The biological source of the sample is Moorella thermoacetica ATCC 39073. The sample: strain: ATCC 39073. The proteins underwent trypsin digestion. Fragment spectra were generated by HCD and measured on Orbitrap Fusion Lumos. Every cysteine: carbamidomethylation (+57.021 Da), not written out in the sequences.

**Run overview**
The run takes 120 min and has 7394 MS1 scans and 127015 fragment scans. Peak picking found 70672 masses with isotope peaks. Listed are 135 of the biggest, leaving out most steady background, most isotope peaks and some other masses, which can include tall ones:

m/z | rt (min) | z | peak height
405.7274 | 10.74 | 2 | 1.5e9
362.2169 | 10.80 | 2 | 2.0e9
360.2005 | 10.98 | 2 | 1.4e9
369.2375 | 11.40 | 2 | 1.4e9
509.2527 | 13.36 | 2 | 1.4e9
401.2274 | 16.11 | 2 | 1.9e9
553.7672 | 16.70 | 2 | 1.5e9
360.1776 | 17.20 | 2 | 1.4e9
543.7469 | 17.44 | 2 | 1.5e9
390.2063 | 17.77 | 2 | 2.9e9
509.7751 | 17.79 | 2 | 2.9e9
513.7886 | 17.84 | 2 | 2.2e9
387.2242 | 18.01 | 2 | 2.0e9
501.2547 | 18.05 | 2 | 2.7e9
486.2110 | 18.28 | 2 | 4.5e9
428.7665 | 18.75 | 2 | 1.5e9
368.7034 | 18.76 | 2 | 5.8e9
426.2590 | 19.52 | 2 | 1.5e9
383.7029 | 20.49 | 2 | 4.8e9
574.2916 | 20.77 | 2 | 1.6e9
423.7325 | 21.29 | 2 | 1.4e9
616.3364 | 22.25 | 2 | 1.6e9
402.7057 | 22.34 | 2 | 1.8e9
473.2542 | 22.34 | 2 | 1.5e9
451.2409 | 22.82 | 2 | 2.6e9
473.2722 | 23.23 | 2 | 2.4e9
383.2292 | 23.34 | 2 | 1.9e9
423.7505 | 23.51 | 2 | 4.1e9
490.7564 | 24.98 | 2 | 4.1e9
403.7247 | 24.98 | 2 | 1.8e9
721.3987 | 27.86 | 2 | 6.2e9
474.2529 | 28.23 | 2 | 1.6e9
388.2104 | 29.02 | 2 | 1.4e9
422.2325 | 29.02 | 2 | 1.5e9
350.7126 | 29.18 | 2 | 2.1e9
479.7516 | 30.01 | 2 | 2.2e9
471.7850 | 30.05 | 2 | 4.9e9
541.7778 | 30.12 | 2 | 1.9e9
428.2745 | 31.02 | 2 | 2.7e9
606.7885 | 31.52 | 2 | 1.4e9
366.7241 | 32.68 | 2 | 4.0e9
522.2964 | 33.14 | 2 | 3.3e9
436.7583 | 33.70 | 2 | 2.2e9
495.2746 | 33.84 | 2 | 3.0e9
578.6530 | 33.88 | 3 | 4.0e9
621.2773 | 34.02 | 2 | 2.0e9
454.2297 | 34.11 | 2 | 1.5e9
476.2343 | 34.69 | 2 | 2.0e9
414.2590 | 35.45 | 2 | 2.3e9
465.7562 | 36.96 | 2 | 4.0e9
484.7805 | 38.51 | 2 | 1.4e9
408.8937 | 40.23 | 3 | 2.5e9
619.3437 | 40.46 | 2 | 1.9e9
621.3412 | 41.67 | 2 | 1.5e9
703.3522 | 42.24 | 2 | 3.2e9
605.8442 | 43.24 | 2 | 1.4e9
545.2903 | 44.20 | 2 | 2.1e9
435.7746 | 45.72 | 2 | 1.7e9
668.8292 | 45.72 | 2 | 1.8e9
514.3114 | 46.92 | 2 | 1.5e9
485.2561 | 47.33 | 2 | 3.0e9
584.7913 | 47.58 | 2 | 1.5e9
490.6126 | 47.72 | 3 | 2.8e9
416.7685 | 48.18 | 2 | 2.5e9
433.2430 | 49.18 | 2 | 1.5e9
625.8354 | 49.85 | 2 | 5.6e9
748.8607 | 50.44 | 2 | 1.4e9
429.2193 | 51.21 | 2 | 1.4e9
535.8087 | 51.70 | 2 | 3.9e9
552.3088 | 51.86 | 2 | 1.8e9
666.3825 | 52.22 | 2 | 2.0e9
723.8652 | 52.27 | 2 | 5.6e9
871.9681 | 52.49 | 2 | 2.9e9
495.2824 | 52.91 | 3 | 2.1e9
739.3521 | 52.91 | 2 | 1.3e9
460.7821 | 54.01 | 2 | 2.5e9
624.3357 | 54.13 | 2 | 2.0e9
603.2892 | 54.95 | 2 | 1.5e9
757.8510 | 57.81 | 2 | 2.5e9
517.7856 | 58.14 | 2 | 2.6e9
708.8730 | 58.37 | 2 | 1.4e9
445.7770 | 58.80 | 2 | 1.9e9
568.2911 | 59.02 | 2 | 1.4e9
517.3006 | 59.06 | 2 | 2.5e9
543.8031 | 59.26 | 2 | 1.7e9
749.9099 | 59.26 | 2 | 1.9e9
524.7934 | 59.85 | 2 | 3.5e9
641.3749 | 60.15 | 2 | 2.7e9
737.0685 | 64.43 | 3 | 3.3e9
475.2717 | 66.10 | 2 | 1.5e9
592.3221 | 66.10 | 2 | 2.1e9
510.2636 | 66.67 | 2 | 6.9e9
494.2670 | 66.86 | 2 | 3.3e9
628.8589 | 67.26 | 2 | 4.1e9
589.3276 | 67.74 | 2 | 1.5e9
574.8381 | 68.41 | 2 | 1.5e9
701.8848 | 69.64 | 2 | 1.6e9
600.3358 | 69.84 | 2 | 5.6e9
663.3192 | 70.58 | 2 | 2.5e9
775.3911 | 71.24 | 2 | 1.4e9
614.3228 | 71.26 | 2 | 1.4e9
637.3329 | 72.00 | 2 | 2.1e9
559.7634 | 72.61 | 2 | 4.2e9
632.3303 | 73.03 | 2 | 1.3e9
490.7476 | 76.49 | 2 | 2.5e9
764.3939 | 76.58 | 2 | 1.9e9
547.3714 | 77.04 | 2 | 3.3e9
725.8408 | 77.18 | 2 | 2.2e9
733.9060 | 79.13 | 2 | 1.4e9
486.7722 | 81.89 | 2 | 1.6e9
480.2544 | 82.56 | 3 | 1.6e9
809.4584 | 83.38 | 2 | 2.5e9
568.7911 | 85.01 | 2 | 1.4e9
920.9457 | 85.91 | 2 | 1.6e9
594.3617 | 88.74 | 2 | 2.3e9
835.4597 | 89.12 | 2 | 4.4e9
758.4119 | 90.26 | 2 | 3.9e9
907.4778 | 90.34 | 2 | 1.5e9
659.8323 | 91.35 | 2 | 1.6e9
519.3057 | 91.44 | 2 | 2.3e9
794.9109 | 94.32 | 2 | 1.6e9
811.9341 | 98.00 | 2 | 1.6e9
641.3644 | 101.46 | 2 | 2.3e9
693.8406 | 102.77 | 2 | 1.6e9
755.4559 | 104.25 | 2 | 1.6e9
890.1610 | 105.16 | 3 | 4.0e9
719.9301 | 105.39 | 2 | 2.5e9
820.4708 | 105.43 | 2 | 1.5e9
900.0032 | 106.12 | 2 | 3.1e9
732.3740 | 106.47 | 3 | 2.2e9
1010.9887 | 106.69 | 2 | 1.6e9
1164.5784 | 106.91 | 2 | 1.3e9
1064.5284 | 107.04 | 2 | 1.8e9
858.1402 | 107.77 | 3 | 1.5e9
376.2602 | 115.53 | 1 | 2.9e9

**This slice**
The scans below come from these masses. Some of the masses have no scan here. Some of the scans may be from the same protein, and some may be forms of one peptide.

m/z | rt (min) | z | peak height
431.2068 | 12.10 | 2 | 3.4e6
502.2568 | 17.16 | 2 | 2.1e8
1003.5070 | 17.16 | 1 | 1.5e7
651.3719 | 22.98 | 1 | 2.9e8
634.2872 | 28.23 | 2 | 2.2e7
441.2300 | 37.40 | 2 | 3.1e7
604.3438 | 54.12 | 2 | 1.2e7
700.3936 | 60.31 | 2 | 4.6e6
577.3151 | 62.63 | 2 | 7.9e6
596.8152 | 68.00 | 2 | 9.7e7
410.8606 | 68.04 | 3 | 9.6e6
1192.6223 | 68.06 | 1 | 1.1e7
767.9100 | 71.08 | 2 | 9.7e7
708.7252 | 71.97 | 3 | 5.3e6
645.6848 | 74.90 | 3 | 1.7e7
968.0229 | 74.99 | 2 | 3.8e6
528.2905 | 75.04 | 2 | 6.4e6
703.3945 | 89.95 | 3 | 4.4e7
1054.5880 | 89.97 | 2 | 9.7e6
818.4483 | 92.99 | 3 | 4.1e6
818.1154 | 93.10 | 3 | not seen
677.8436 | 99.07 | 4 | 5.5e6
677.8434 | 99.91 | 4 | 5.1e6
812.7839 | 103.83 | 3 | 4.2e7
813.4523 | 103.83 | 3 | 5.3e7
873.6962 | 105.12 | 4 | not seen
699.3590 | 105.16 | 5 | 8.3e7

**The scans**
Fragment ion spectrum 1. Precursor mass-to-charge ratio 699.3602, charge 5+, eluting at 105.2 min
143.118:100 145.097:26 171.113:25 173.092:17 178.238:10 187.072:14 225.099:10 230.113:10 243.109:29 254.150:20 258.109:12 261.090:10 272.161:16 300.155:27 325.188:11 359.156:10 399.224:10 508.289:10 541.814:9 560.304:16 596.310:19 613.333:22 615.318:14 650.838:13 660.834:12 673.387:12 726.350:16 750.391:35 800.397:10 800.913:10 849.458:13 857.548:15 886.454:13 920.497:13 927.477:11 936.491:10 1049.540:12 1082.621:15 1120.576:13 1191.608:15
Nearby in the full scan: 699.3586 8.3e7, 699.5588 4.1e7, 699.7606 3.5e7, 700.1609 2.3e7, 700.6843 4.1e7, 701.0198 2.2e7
Call: GITAGELAATIHAHPTLSEAVMEAAEAVHGLSIHS selected as M+1
Conf.: fairly confident, 90%
Source protein: Dihydrolipoyl dehydrogenase (Moth_1763, Q2RHM5)
Peak annotations: 243.109 is y2, 613.333 is y6, 750.391 is y7, 849.458 is y8, 920.497 is y9, 1049.540 is y10, 1120.576 is y11, 1191.608 is y12, 596.310 is y12++, 660.834 is y13++, 726.350 is y14++, 171.113 is b2, 272.161 is b3, 225.099 is y2-H2O, 254.150 is b3-H2O, 325.188 is b4-H2O, 143.118 is a2, 145.097 is int. TA-CO, 173.092 is int. TA, 187.072 is int. GE, 230.113 is int. TAG, 258.109 is int. AGE, 261.090 is int. ME, 300.155 is int. GEL, 359.156 is int. TAGE, 399.224 is int. PTLS

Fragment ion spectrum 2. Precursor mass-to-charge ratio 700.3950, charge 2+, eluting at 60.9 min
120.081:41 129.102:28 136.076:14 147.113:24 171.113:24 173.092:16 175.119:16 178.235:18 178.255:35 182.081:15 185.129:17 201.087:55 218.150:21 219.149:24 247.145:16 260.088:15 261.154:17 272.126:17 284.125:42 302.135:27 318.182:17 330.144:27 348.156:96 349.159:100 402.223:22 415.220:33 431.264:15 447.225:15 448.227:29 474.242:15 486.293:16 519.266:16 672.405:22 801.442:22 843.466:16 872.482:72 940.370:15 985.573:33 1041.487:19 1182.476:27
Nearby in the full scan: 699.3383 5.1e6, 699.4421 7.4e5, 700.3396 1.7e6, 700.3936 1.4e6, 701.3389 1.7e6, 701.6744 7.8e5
Call: ATELIAEGALAVNK
Conf.: confident, 99%
Source protein: Dihydrolipoyl dehydrogenase (Moth_1763, Q2RHM5)
Peak annotations: 147.113 is y1, 261.154 is y2, 431.264 is y4, 672.405 is y7, 801.442 is y8, 872.482 is y9, 985.573 is y10, 173.092 is b2, 302.135 is b3, 415.220 is b4, 129.102 is y1-H2O, 284.125 is b3-H2O

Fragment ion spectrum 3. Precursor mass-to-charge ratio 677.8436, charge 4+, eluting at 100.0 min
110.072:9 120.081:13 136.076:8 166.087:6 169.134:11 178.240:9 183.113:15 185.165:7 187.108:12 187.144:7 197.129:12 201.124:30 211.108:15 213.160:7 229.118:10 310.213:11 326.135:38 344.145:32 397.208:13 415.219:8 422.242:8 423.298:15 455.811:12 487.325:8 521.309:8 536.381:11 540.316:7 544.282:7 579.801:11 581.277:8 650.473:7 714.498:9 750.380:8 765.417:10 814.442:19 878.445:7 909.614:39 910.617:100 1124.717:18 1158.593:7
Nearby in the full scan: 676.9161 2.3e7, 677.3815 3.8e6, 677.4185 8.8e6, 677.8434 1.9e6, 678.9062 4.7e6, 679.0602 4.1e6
Call: TIHAHPTLSEAVMEAAEAVHGLSIHS
Conf.: tentative, 45%
Source protein: Dihydrolipoyl dehydrogenase (Moth_1763, Q2RHM5), if the peptide is right
Peak annotations: 750.380 is y7, 544.282 is b10++, 1158.593 is b11, 579.801 is b11++, 197.129 is b2-H2O, 187.144 is a2, 110.072 is Imm-H

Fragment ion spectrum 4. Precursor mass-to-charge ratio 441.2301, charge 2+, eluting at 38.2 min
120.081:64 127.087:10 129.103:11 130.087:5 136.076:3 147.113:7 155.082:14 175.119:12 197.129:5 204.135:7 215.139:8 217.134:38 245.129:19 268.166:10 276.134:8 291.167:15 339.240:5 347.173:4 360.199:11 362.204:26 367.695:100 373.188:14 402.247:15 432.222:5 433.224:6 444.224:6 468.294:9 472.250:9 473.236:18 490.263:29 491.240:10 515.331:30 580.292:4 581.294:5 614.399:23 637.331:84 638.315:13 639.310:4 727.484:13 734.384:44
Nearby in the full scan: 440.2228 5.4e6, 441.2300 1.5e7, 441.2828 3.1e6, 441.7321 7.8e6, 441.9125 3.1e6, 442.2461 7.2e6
Call: FPFQASGK
Conf.: confident, 99%
Source protein: Dihydrolipoyl dehydrogenase (Moth_1763, Q2RHM5)
Peak annotations: 147.113 is y1, 204.135 is y2, 291.167 is y3, 362.204 is y4, 490.263 is y5, 637.331 is y6, 734.384 is y7, 367.695 is y7++, 245.129 is b2, 129.103 is y1-H2O, 130.087 is y1-NH3, 472.250 is y5-H2O, 473.236 is y5-NH3, 217.134 is a2, 432.222 is precursor-H2O++, 276.134 is int. FQ, 347.173 is int. FQA, 373.188 is int. PFQ, 444.224 is int. PFQA, 120.081 is Imm-F

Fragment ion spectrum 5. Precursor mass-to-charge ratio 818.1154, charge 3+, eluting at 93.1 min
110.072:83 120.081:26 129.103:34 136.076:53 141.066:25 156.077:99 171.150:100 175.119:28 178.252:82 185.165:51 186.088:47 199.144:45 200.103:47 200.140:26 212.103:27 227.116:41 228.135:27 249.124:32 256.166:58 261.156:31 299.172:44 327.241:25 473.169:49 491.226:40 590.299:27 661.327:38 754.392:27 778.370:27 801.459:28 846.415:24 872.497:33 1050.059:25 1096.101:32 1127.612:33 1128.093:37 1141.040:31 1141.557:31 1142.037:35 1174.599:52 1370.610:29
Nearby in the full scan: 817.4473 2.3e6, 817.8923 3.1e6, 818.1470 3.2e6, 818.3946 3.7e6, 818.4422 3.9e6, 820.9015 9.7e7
Compared with scan 2, the neutral mass is about 1052.55 Da heavier. Recurring here: scan 2's y2, y8 and y9.
Call: VVGVFIM[Oxidation]GPHATELIAEGALAVNK
Conf.: tentative, 60%
Source protein: Dihydrolipoyl dehydrogenase (Moth_1763, Q2RHM5), if the peptide is right
Peak annotations: 261.156 is y2, 801.459 is y8, 872.497 is y9, 1127.612 is y22++, 199.144 is b2, 256.166 is b3, 129.103 is y1-H2O, 171.150 is a2, 110.072 is Imm-H, 120.081 is Imm-F

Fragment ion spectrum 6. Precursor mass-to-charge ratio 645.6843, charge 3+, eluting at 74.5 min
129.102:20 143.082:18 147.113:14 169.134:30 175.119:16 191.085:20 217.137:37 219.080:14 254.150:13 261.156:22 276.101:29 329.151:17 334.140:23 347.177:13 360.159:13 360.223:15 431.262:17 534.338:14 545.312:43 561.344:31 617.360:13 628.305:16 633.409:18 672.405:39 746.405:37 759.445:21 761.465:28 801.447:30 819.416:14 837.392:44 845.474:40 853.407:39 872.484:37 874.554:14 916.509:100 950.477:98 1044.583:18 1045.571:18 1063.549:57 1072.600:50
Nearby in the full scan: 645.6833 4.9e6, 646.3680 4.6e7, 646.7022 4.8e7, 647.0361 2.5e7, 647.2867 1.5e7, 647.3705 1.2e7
Relative to scan 2, the neutral mass is about 535.26 Da heavier. The peaks in common include that scan's y1, y2, y4, y7, y8 and y9. Moved by the same mass: scan 2's b3 to 837.392 (b8 here), b4 to 950.477 (b9 here).
Call: IMGPHATELIAEGALAVNK
Conf.: confident, 99%
Source protein: Dihydrolipoyl dehydrogenase (Moth_1763, Q2RHM5)
Peak annotations: 147.113 is y1, 261.156 is y2, 360.223 is y3, 431.262 is y4, 672.405 is y7, 801.447 is y8, 872.484 is y9, 837.392 is b8, 950.477 is b9, 129.102 is y1-H2O, 217.137 is a2

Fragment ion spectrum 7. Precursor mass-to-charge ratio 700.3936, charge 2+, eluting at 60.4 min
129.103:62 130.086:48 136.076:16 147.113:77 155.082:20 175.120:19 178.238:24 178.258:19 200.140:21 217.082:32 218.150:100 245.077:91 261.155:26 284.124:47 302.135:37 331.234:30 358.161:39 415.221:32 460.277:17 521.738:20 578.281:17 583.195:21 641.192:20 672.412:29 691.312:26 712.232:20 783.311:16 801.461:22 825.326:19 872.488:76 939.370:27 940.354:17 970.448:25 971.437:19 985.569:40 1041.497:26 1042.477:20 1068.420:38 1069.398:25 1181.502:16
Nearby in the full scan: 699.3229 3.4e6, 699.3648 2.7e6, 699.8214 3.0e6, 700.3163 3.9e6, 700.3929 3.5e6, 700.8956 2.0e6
The same precursor as scan 2. The peaks in common include that scan's b3, b4, y1, y2, y7, y8, y9 and y10.
Call: ATELIAEGALAVNK
Conf.: confident, 99%
Source protein: Dihydrolipoyl dehydrogenase (Moth_1763, Q2RHM5)
Peak annotations: 147.113 is y1, 261.155 is y2, 672.412 is y7, 801.461 is y8, 872.488 is y9, 985.569 is y10, 302.135 is b3, 415.221 is b4, 129.103 is y1-H2O, 130.086 is y1-NH3, 155.082 is b2-H2O, 284.124 is b3-H2O

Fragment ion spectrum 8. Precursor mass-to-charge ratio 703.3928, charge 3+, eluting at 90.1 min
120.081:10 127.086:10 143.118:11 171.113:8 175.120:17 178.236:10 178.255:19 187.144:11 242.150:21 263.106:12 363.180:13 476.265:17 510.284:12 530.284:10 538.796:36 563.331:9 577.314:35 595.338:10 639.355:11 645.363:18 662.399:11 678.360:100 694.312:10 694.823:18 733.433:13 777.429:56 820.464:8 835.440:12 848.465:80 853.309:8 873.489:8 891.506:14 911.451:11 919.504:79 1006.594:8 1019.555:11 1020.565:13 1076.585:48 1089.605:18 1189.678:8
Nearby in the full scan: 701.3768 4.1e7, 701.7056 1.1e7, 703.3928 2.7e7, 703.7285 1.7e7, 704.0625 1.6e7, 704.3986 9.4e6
Call: IQLAHVASAQGLAAVTTIMGR
Conf.: confident, 99%
Source protein: Dihydrolipoyl dehydrogenase (Moth_1763, Q2RHM5)
Peak annotations: 175.120 is y1, 363.180 is y3, 476.265 is y4, 577.314 is y5, 678.360 is y6, 777.429 is y7, 848.465 is y8, 919.504 is y9, 1089.605 is y11, 242.150 is b2, 563.331 is b5, 662.399 is b6, 733.433 is b7, 820.464 is b8, 891.506 is b9, 1019.555 is b10, 510.284 is b10++, 1076.585 is b11, 538.796 is b11++, 1189.678 is b12, 595.338 is b12++, 873.489 is b18++, 530.284 is b11-NH3++, 143.118 is int. VA-CO, 171.113 is int. VA, 1020.565 is b10 iso1

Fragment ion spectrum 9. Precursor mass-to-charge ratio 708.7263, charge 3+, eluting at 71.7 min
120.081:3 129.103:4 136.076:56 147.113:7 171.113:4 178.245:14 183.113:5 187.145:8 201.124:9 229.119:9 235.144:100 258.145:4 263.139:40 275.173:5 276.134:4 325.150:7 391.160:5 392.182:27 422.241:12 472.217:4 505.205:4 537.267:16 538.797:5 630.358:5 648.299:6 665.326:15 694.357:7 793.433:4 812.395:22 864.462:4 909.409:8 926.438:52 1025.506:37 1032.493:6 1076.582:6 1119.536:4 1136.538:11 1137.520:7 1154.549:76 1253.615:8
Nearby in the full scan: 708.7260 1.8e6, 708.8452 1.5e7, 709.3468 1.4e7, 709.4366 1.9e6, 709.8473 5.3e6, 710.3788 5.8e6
Call: IQLAHVASAQGLAAVTTIM[Oxidation]GR
Conf.: doubtful, 30%
Source protein: Dihydrolipoyl dehydrogenase (Moth_1763, Q2RHM5), if the peptide is right
Peak annotations: 694.357 is y6, 864.462 is y8, 1076.582 is b11, 538.797 is b11++, 630.358 is y6-CH4SO

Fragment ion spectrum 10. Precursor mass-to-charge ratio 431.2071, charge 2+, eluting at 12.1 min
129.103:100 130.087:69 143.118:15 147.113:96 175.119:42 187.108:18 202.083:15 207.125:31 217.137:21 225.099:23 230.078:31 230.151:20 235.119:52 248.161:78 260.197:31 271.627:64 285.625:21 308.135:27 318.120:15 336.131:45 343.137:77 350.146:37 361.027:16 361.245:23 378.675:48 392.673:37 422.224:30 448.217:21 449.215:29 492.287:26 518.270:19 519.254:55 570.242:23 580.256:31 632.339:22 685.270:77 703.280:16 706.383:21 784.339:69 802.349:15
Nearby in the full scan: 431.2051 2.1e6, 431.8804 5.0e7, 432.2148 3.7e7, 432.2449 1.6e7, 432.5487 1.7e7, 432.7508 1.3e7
Call: DNIDTQR
Conf.: doubtful, 35%
Source protein: Tyrosine recombinase XerC (xerD_1, A0A1J5NK14, Neomoorella thermoacetica), if the peptide is right
Peak annotations: 175.119 is y1, 519.254 is y4, 632.339 is y5, 230.078 is b2, 202.083 is a2
Probably mixed in: ESHPHDVMITK, charge 3, m/z 431.88; its peaks: 147.113 is y1, 248.161 is y2, 361.245 is y3, 492.287 is y4, 703.280 is b6, 706.383 is y6, 802.349 is b7

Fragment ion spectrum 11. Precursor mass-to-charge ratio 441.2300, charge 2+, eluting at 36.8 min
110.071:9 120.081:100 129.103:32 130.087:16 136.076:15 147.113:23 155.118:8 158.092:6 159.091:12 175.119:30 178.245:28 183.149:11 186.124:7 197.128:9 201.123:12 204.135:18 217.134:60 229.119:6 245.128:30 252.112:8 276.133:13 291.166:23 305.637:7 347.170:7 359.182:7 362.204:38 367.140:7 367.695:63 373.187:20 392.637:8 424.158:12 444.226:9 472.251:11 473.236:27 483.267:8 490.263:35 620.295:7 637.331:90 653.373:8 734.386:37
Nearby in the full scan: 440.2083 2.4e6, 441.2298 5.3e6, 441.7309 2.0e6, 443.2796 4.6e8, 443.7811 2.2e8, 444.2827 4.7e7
Same precursor as scan 4. Recurring here: scan 4's y1, y2, y3, y4, y5, y6, y7 and y7++.
Call: FPFQASGK
Conf.: confident, 99%
Source protein: Dihydrolipoyl dehydrogenase (Moth_1763, Q2RHM5)
Peak annotations: 147.113 is y1, 204.135 is y2, 291.166 is y3, 362.204 is y4, 490.263 is y5, 637.331 is y6, 734.386 is y7, 367.695 is y7++, 245.128 is b2, 129.103 is y1-H2O, 130.087 is y1-NH3, 186.124 is y2-H2O, 472.251 is y5-H2O, 473.236 is y5-NH3, 359.182 is y7-NH3++, 217.134 is a2, 276.133 is int. FQ, 347.170 is int. FQA, 373.187 is int. PFQ, 444.226 is int. PFQA, 120.081 is Imm-F

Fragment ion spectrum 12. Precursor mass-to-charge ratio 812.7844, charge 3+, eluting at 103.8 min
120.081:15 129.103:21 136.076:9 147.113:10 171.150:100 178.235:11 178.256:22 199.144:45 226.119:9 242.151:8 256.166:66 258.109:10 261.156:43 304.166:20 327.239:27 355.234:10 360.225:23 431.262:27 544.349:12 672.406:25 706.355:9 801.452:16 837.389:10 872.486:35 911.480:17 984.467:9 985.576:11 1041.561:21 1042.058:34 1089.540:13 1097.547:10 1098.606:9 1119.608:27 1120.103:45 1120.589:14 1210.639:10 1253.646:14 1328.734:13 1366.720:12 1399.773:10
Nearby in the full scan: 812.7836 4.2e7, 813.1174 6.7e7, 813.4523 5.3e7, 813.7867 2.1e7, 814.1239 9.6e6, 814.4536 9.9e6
Against scan 6, the neutral mass is about 501.30 Da heavier. Shared peaks include that scan's y1, y2, y3, y4, y7, y8 and y9.
Call: VVGVFIMGPHATELIAEGALAVNK
Conf.: confident, 99%
Source protein: Dihydrolipoyl dehydrogenase (Moth_1763, Q2RHM5)
Peak annotations: 147.113 is y1, 261.156 is y2, 360.225 is y3, 431.262 is y4, 544.349 is y5, 672.406 is y7, 801.452 is y8, 872.486 is y9, 985.576 is y10, 1328.734 is y13, 1399.773 is y14, 1041.561 is y20++, 1119.608 is y22++, 199.144 is b2, 256.166 is b3, 355.234 is b4, 911.480 is b18++, 129.103 is y1-H2O, 171.150 is a2, 327.239 is a4, 242.151 is int. GAL, 258.109 is int. AEG, 304.166 is int. GVF, 120.081 is Imm-F, 1042.058 is y20++ iso1, 1120.103 is y22++ iso1

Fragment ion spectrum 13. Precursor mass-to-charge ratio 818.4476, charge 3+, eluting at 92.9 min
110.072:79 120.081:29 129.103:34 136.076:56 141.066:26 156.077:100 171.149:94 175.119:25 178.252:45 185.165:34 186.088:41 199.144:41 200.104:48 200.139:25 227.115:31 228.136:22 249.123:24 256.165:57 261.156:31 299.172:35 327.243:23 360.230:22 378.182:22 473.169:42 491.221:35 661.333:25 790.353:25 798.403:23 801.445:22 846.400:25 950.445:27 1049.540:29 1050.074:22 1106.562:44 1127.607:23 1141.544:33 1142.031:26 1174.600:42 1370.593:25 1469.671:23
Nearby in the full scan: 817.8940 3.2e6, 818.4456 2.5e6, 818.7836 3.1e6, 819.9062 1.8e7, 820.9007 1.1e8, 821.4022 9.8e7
Call: VVGVFIM[Oxidation]GPHATELIAEGALAVNK selected as M+1
Conf.: leaning, 75%
Source protein: Dihydrolipoyl dehydrogenase (Moth_1763, Q2RHM5), if the peptide is right
Peak annotations: 261.156 is y2, 360.230 is y3, 801.445 is y8, 1049.540 is y20++, 1127.607 is y22++, 199.144 is b2, 256.165 is b3, 129.103 is y1-H2O, 1106.562 is b11-H2O, 171.149 is a2, 110.072 is Imm-H, 120.081 is Imm-F

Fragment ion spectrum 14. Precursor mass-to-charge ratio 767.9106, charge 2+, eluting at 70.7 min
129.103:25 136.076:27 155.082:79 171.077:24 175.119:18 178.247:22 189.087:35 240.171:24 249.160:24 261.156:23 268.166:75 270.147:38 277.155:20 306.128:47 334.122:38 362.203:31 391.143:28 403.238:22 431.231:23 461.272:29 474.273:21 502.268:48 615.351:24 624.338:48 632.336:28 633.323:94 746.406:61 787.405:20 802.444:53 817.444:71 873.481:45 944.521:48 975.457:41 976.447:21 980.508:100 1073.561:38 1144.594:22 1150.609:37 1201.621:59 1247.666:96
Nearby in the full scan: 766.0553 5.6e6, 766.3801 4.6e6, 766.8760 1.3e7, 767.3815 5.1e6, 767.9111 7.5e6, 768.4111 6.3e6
Call: TSVPGIYAIGDVTNK
Conf.: confident, 99%
Source protein: Dihydrolipoyl dehydrogenase (Moth_1763, Q2RHM5)
Peak annotations: 261.156 is y2, 362.203 is y3, 461.272 is y4, 633.323 is y6, 746.406 is y7, 817.444 is y8, 980.508 is y9, 1150.609 is y11, 1247.666 is y12, 624.338 is y12++, 189.087 is b2, 129.103 is y1-H2O, 171.077 is b2-H2O, 270.147 is b3-H2O, 155.082 is int. PG, 249.160 is int. IY-CO, 268.166 is int. PGI, 277.155 is int. IY, 431.231 is int. PGIY, 502.268 is int. PGIYA, 615.351 is int. PGIYAI, 136.076 is Imm-Y
Probably mixed in: M[Oxidation]WGAEAAGLGLETGR, charge 2, m/z 767.87; its peaks: 175.119 is y1, 334.122 is b2, 391.143 is b3, 632.336 is y6, 802.444 is y8, 873.481 is y9, 944.521 is y10, 1073.561 is y11, 1144.594 is y12, 1201.621 is y13

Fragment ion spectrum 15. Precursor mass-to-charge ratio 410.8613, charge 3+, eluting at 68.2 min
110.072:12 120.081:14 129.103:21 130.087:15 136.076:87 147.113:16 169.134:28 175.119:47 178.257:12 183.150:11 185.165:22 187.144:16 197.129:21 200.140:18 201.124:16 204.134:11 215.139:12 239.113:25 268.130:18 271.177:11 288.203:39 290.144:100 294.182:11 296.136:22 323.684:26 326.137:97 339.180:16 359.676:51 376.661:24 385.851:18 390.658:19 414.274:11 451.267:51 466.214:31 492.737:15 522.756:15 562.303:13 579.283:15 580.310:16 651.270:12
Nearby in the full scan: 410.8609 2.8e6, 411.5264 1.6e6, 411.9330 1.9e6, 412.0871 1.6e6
Call: GEIVVDEYLR, carrying a calcium ion in place of two protons (+37.947 Da) at an undetermined site
Conf.: fairly confident, 90%
Source protein: Dihydrolipoyl dehydrogenase (Moth_1763, Q2RHM5)
Peak annotations: 175.119 is y1, 288.203 is y2, 451.267 is y3, 580.310 is y4, 466.214 is y7++, 522.756 is y8++, 651.270 is b6, 271.177 is y2-NH3, 562.303 is y4-H2O, 136.076 is Imm-Y

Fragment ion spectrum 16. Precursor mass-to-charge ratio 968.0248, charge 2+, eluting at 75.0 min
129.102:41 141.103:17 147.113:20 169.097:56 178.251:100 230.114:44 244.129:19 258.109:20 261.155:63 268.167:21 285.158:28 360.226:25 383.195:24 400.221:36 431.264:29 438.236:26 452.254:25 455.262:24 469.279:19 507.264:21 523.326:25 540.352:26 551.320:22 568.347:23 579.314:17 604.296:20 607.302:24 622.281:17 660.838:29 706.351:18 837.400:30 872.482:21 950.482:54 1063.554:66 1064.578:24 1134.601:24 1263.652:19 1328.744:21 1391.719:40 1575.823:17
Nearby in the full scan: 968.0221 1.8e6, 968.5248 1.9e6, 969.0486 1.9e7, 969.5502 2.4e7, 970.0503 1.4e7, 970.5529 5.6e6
The same neutral mass as scan 6, at another charge. Shared peaks include scan 6's b8, b9, y1, y2, y3, y4 and y9.
Call: IMGPHATELIAEGALAVNK
Conf.: confident, 99%
Source protein: Dihydrolipoyl dehydrogenase (Moth_1763, Q2RHM5)
Peak annotations: 147.113 is y1, 261.155 is y2, 360.226 is y3, 431.264 is y4, 872.482 is y9, 1328.744 is y13, 607.302 is b6, 837.400 is b8, 950.482 is b9, 1063.554 is b10, 1134.601 is b11, 1263.652 is b12, 660.838 is b13++, 1391.719 is b14, 1575.823 is b16, 129.102 is y1-H2O, 244.129 is y2-NH3, 258.109 is int. AEG, 285.158 is int. AVN

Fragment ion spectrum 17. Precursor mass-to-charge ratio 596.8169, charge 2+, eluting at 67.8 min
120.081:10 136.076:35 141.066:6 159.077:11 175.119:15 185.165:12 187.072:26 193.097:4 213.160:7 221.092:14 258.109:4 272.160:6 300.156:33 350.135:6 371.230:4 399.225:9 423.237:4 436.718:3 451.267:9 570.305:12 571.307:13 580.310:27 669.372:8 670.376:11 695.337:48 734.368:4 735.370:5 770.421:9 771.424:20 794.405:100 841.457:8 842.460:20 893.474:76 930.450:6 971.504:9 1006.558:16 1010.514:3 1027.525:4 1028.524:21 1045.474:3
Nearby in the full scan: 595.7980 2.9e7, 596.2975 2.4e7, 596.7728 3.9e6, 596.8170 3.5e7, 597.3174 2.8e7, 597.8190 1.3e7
Compared with scan 15, the neutral mass is about 37.94 Da lighter. The peaks in common include scan 15's y1, y3 and y4.
Call: GEIVVDEYLR
Conf.: confident, 99%
Source protein: Dihydrolipoyl dehydrogenase (Moth_1763, Q2RHM5)
Peak annotations: 175.119 is y1, 451.267 is y3, 580.310 is y4, 695.337 is y5, 794.405 is y6, 893.474 is y7, 1006.558 is y8, 187.072 is b2, 300.156 is b3, 399.225 is b4, 159.077 is a2, 272.160 is a3, 371.230 is a4, 185.165 is int. IV-CO, 213.160 is int. IV, 136.076 is Imm-Y
Probably mixed in: YGEATVFFTR, charge 2, m/z 595.80; its peaks: 221.092 is b2, 350.135 is b3, 423.237 is y3, 570.305 is y4, 669.372 is y5, 770.421 is y6, 841.457 is y7, 1027.525 is y9

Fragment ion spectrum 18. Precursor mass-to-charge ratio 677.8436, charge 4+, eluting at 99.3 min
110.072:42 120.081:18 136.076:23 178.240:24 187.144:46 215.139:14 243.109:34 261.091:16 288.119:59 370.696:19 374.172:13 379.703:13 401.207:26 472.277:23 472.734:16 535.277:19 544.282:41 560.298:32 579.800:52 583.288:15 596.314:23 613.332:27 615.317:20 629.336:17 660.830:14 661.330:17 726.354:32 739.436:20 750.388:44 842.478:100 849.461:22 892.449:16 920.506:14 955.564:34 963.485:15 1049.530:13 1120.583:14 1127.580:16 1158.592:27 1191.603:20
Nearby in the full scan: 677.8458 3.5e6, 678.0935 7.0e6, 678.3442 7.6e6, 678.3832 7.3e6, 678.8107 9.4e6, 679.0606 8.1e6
Call: TIHAHPTLSEAVMEAAEAVHGLSIHS
Conf.: confident, 99%
Source protein: Dihydrolipoyl dehydrogenase (Moth_1763, Q2RHM5)
Peak annotations: 243.109 is y2, 613.332 is y6, 750.388 is y7, 849.461 is y8, 920.506 is y9, 1049.530 is y10, 1120.583 is y11, 1191.603 is y12, 596.314 is y12++, 660.830 is y13++, 726.354 is y14++, 215.139 is b2, 560.298 is b5, 379.703 is b7++, 544.282 is b10++, 1158.592 is b11, 579.800 is b11++, 629.336 is b12++, 370.696 is b7-H2O++, 535.277 is b10-H2O++, 187.144 is a2, 261.091 is int. ME, 288.119 is int. SEA, 401.207 is int. LSEA, 110.072 is Imm-H, 661.330 is y13++ iso1

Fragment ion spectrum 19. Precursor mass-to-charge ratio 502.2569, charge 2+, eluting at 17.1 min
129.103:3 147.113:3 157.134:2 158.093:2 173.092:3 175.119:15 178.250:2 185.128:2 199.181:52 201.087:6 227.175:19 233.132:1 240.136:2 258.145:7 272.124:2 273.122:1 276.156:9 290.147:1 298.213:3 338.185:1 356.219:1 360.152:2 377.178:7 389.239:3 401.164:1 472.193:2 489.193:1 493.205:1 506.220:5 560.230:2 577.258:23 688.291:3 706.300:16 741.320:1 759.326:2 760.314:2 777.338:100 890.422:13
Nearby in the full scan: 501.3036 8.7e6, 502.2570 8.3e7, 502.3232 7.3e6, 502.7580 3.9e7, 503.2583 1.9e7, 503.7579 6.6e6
Call: IIAEAESDR
Conf.: confident, 99%
Source protein: Dihydrolipoyl dehydrogenase (Moth_1763, Q2RHM5)
Peak annotations: 175.119 is y1, 290.147 is y2, 377.178 is y3, 506.220 is y4, 577.258 is y5, 706.300 is y6, 777.338 is y7, 890.422 is y8, 227.175 is b2, 298.213 is b3, 158.093 is y1-NH3, 273.122 is y2-NH3, 360.152 is y3-NH3, 489.193 is y4-NH3, 560.230 is y5-NH3, 688.291 is y6-H2O, 759.326 is y7-H2O, 760.314 is y7-NH3, 199.181 is a2, 157.134 is int. IA-CO, 173.092 is int. AE-CO, 185.128 is int. IA, 201.087 is int. AE, 272.124 is int. AEA, 401.164 is int. AEAE

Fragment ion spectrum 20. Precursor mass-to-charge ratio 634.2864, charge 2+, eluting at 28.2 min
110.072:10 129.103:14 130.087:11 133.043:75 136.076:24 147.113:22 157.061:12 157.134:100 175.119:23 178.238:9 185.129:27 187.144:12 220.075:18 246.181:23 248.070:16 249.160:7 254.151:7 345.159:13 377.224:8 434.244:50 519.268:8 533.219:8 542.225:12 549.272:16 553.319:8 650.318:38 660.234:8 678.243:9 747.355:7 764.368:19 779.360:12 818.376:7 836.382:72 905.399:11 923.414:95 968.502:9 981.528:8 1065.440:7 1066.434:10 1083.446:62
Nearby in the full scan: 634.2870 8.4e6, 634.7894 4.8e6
Call: ALCSGETDGMVK
Conf.: confident, 99%
Source protein: Dihydrolipoyl dehydrogenase (Moth_1763, Q2RHM5)
Peak annotations: 147.113 is y1, 246.181 is y2, 377.224 is y3, 434.244 is y4, 549.272 is y5, 650.318 is y6, 779.360 is y7, 836.382 is y8, 923.414 is y9, 1083.446 is y10, 542.225 is y10++, 185.129 is b2, 345.159 is b3, 129.103 is y1-H2O, 130.087 is y1-NH3, 818.376 is y8-H2O, 905.399 is y9-H2O, 1065.440 is y10-H2O, 533.219 is y10-H2O++, 157.134 is a2, 220.075 is int. CS-CO, 248.070 is int. CS, 133.043 is Imm-C(cam)

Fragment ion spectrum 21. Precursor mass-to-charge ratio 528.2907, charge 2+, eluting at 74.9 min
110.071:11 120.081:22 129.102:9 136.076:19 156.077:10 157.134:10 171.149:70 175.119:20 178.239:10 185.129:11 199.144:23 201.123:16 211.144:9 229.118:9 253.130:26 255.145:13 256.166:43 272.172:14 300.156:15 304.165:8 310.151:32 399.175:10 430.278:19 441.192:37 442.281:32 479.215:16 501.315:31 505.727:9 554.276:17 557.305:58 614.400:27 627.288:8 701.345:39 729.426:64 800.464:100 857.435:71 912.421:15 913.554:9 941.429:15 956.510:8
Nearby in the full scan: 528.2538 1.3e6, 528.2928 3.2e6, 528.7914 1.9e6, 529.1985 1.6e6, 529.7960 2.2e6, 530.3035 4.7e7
Call: VVGVFIMGPH
Conf.: confident, 99%
Source protein: Dihydrolipoyl dehydrogenase (Moth_1763, Q2RHM5)
Peak annotations: 156.077 is y1, 253.130 is y2, 310.151 is y3, 441.192 is y4, 554.276 is y5, 701.345 is y6, 857.435 is y8, 956.510 is y9, 199.144 is b2, 256.166 is b3, 171.149 is a2, 304.165 is int. GVF, 110.071 is Imm-H, 120.081 is Imm-F

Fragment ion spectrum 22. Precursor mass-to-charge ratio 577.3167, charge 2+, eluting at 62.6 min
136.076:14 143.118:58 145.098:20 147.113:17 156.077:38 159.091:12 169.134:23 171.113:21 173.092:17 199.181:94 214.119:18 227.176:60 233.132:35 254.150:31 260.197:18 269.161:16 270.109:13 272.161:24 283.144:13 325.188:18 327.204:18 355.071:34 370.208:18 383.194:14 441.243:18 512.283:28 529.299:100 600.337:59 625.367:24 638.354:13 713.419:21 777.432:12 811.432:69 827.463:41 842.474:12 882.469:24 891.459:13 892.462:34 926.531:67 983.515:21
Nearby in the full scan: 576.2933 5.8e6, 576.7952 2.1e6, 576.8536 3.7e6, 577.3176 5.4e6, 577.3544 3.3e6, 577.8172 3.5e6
Call: GITAGELAATIH
Conf.: confident, 99%
Source protein: Dihydrolipoyl dehydrogenase (Moth_1763, Q2RHM5)
Peak annotations: 156.077 is y1, 269.161 is y2, 370.208 is y3, 441.243 is y4, 512.283 is y5, 625.367 is y6, 811.432 is y8, 882.469 is y9, 983.515 is y10, 171.113 is b2, 272.161 is b3, 254.150 is b3-H2O, 325.188 is b4-H2O, 143.118 is a2

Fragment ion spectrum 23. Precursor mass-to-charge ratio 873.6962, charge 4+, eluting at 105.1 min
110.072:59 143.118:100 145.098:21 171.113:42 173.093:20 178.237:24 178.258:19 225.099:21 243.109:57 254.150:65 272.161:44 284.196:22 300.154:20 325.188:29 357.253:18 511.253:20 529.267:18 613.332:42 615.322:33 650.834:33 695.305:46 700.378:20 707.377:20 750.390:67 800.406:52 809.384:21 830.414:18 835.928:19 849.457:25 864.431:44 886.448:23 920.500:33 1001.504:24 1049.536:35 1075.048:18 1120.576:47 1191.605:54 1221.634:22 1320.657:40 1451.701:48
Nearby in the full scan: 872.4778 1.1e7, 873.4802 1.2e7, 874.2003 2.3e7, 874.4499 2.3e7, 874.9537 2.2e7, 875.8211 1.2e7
Relative to scan 18, this peptide measures about 783.41 Da heavier. Shared peaks include scan 18's y2, y6, y7, y8, y9, y10, y11 and y12.
Call: GITAGELAATIHAHPTLSEAVMEAAEAVHGLSIHS
Conf.: fairly confident, 90%
Source protein: Dihydrolipoyl dehydrogenase (Moth_1763, Q2RHM5)
Peak annotations: 243.109 is y2, 613.332 is y6, 750.390 is y7, 849.457 is y8, 920.500 is y9, 1049.536 is y10, 1120.576 is y11, 1191.605 is y12, 1320.657 is y13, 1451.701 is y14, 171.113 is b2, 272.161 is b3, 529.267 is b6, 225.099 is y2-H2O, 254.150 is b3-H2O, 325.188 is b4-H2O, 511.253 is b6-H2O, 143.118 is a2, 145.098 is int. TA-CO, 173.093 is int. TA, 300.154 is int. GEL, 110.072 is Imm-H

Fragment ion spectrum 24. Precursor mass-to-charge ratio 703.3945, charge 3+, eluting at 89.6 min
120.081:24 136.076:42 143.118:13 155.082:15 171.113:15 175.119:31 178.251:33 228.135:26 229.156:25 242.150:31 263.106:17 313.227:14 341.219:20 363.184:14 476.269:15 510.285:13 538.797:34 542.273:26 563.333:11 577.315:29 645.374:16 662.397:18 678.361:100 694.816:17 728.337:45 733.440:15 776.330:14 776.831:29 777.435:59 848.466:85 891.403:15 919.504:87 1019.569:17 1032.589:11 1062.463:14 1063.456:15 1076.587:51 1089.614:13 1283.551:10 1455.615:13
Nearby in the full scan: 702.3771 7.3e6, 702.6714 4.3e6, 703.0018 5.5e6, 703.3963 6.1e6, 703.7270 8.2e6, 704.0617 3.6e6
Same precursor as scan 8 and at about the same time. Shared peaks include that scan's y3, y4, y5, y6, y7, y8, y9 and y11.
Call: IQLAHVASAQGLAAVTTIMGR
Conf.: confident, 99%
Source protein: Dihydrolipoyl dehydrogenase (Moth_1763, Q2RHM5)
Peak annotations: 175.119 is y1, 363.184 is y3, 476.269 is y4, 577.315 is y5, 678.361 is y6, 777.435 is y7, 848.466 is y8, 919.504 is y9, 1032.589 is y10, 1089.614 is y11, 242.150 is b2, 563.333 is b5, 662.397 is b6, 733.440 is b7, 1019.569 is b10, 510.285 is b10++, 1076.587 is b11, 538.797 is b11++, 645.374 is b6-NH3, 143.118 is int. VA-CO, 171.113 is int. VA

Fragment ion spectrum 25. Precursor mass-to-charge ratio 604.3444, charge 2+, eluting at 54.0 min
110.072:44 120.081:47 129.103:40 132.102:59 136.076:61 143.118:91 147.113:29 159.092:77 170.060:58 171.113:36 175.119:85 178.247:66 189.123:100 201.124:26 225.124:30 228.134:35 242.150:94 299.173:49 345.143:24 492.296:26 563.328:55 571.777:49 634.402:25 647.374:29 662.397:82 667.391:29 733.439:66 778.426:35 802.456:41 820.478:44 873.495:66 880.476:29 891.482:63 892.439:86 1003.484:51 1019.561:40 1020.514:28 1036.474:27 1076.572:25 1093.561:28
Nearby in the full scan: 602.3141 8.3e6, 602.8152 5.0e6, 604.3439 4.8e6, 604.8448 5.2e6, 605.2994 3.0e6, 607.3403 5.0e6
Compared with scan 8, this peptide measures about 900.48 Da lighter. The peaks in common include scan 8's b2, b5, b6, b7, b8, b10 and b11. Shifted by that mass: that scan's y11 to 189.123 (y2 here).
Call: IQLAHVASAQGL
Conf.: confident, 98%
Source protein: Dihydrolipoyl dehydrogenase (Moth_1763, Q2RHM5)
Peak annotations: 132.102 is y1, 189.123 is y2, 242.150 is b2, 563.328 is b5, 662.397 is b6, 733.439 is b7, 820.478 is b8, 1019.561 is b10, 1076.572 is b11, 171.113 is y2-H2O, 299.173 is y3-H2O, 225.124 is b2-NH3, 802.456 is b8-H2O, 873.495 is b9-H2O, 634.402 is a6, 110.072 is Imm-H

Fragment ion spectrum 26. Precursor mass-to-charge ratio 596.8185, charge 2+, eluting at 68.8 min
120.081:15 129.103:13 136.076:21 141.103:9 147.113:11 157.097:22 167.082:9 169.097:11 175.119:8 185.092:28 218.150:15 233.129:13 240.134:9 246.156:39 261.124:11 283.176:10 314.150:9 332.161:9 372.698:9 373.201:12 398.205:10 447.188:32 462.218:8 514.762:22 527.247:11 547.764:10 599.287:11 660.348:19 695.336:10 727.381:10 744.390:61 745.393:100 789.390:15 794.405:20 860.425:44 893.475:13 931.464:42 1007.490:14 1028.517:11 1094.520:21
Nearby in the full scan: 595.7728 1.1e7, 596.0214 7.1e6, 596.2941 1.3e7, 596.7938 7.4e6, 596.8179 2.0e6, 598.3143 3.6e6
Same precursor as scan 17. Recurring here: scan 17's y1, y5, y6 and y7.
Call: GEIVVDEYLR
Conf.: fairly confident, 90%
Source protein: Dihydrolipoyl dehydrogenase (Moth_1763, Q2RHM5)
Peak annotations: 175.119 is y1, 695.336 is y5, 794.405 is y6, 893.475 is y7, 136.076 is Imm-Y
Probably mixed in: YPAAEWLDAR, charge 2, m/z 596.29; its peaks: 246.156 is y2, 261.124 is b2, 332.161 is b3, 660.348 is y5, 789.390 is y6, 860.425 is y7, 931.464 is y8, 1028.517 is y9

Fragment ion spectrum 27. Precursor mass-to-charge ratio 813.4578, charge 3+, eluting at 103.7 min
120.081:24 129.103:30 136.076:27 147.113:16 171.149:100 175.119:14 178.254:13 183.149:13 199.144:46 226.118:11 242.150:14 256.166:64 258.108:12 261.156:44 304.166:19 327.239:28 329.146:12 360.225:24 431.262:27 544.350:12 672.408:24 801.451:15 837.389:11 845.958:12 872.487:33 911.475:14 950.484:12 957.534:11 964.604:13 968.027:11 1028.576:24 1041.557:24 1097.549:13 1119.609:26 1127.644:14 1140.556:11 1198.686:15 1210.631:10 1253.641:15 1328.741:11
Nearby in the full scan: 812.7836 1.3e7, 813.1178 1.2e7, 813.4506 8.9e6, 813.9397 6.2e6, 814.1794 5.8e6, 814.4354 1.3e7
Call: VVGVFIMGPHATELIAEGALAVNK selected as M+2
Conf.: fairly confident, 90%
Source protein: Dihydrolipoyl dehydrogenase (Moth_1763, Q2RHM5)
Peak annotations: 147.113 is y1, 261.156 is y2, 360.225 is y3, 431.262 is y4, 544.350 is y5, 672.408 is y7, 801.451 is y8, 872.487 is y9, 1328.741 is y13, 845.958 is y17++, 968.027 is y19++, 1041.557 is y20++, 1119.609 is y22++, 199.144 is b2, 256.166 is b3, 911.475 is b18++, 129.103 is y1-H2O, 171.149 is a2, 242.150 is int. GAL, 258.108 is int. AEG, 304.166 is int. GVF, 329.146 is int. AEGA, 120.081 is Imm-F

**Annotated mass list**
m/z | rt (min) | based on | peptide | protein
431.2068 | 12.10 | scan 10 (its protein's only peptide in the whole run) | DNIDTQR (only a guess) | Tyrosine recombinase XerC (A0A1J5NK14), if the peptide is right (rests on one peptide)
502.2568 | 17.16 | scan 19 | IIAEAESDR | Dihydrolipoyl dehydrogenase (Q2RHM5)
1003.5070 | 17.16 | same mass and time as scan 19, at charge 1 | IIAEAESDR | Dihydrolipoyl dehydrogenase (Q2RHM5)
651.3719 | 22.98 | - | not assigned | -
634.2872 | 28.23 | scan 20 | ALCSGETDGMVK | Dihydrolipoyl dehydrogenase (Q2RHM5)
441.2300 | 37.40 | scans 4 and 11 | FPFQASGK | Dihydrolipoyl dehydrogenase (Q2RHM5)
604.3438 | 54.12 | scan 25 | IQLAHVASAQGL | Dihydrolipoyl dehydrogenase (Q2RHM5)
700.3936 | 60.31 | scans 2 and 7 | ATELIAEGALAVNK | Dihydrolipoyl dehydrogenase (Q2RHM5)
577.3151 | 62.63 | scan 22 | GITAGELAATIH | Dihydrolipoyl dehydrogenase (Q2RHM5)
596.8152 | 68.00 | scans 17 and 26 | GEIVVDEYLR | Dihydrolipoyl dehydrogenase (Q2RHM5)
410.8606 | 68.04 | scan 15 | GEIVVDEYLR, carrying a calcium ion in place of two protons (+37.947 Da) at an undetermined site | Dihydrolipoyl dehydrogenase (Q2RHM5)
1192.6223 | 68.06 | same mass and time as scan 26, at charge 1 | GEIVVDEYLR | Dihydrolipoyl dehydrogenase (Q2RHM5)
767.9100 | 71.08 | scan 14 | TSVPGIYAIGDVTNK | Dihydrolipoyl dehydrogenase (Q2RHM5)
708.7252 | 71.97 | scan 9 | IQLAHVASAQGLAAVTTIM[Oxidation]GR (only a guess) | Dihydrolipoyl dehydrogenase (Q2RHM5), if the peptide is right
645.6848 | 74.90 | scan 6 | IMGPHATELIAEGALAVNK | Dihydrolipoyl dehydrogenase (Q2RHM5)
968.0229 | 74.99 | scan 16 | IMGPHATELIAEGALAVNK | Dihydrolipoyl dehydrogenase (Q2RHM5)
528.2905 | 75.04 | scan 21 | VVGVFIMGPH | Dihydrolipoyl dehydrogenase (Q2RHM5)
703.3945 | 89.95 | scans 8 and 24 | IQLAHVASAQGLAAVTTIMGR | Dihydrolipoyl dehydrogenase (Q2RHM5)
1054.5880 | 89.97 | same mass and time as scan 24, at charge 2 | IQLAHVASAQGLAAVTTIMGR | Dihydrolipoyl dehydrogenase (Q2RHM5)
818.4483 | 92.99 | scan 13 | VVGVFIM[Oxidation]GPHATELIAEGALAVNK selected as M+1 (uncertain) | Dihydrolipoyl dehydrogenase (Q2RHM5), if the peptide is right
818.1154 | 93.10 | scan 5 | VVGVFIM[Oxidation]GPHATELIAEGALAVNK (uncertain) | Dihydrolipoyl dehydrogenase (Q2RHM5), if the peptide is right
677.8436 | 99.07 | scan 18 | TIHAHPTLSEAVMEAAEAVHGLSIHS | Dihydrolipoyl dehydrogenase (Q2RHM5)
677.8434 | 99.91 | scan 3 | TIHAHPTLSEAVMEAAEAVHGLSIHS (only a guess) | Dihydrolipoyl dehydrogenase (Q2RHM5), if the peptide is right
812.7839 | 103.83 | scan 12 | VVGVFIMGPHATELIAEGALAVNK | Dihydrolipoyl dehydrogenase (Q2RHM5)
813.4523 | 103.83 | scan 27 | VVGVFIMGPHATELIAEGALAVNK selected as M+2 | Dihydrolipoyl dehydrogenase (Q2RHM5)
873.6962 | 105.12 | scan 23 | GITAGELAATIHAHPTLSEAVMEAAEAVHGLSIHS | Dihydrolipoyl dehydrogenase (Q2RHM5)
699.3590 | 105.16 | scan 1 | GITAGELAATIHAHPTLSEAVMEAAEAVHGLSIHS selected as M+1 | Dihydrolipoyl dehydrogenase (Q2RHM5)

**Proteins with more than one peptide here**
- Scans 1, 2, 4, 6, 7, 8, 11, 12, 14, 15, 16, 17, 18, 19, 20, 21, 22, 23, 24, 25, 26 and 27: 14 peptides of Dihydrolipoyl dehydrogenase (Moth_1763, Q2RHM5). These scans cover residues 286-331 and 372-459 of its 459 residues. Scans 3, 5, 9 and 13 may belong here too.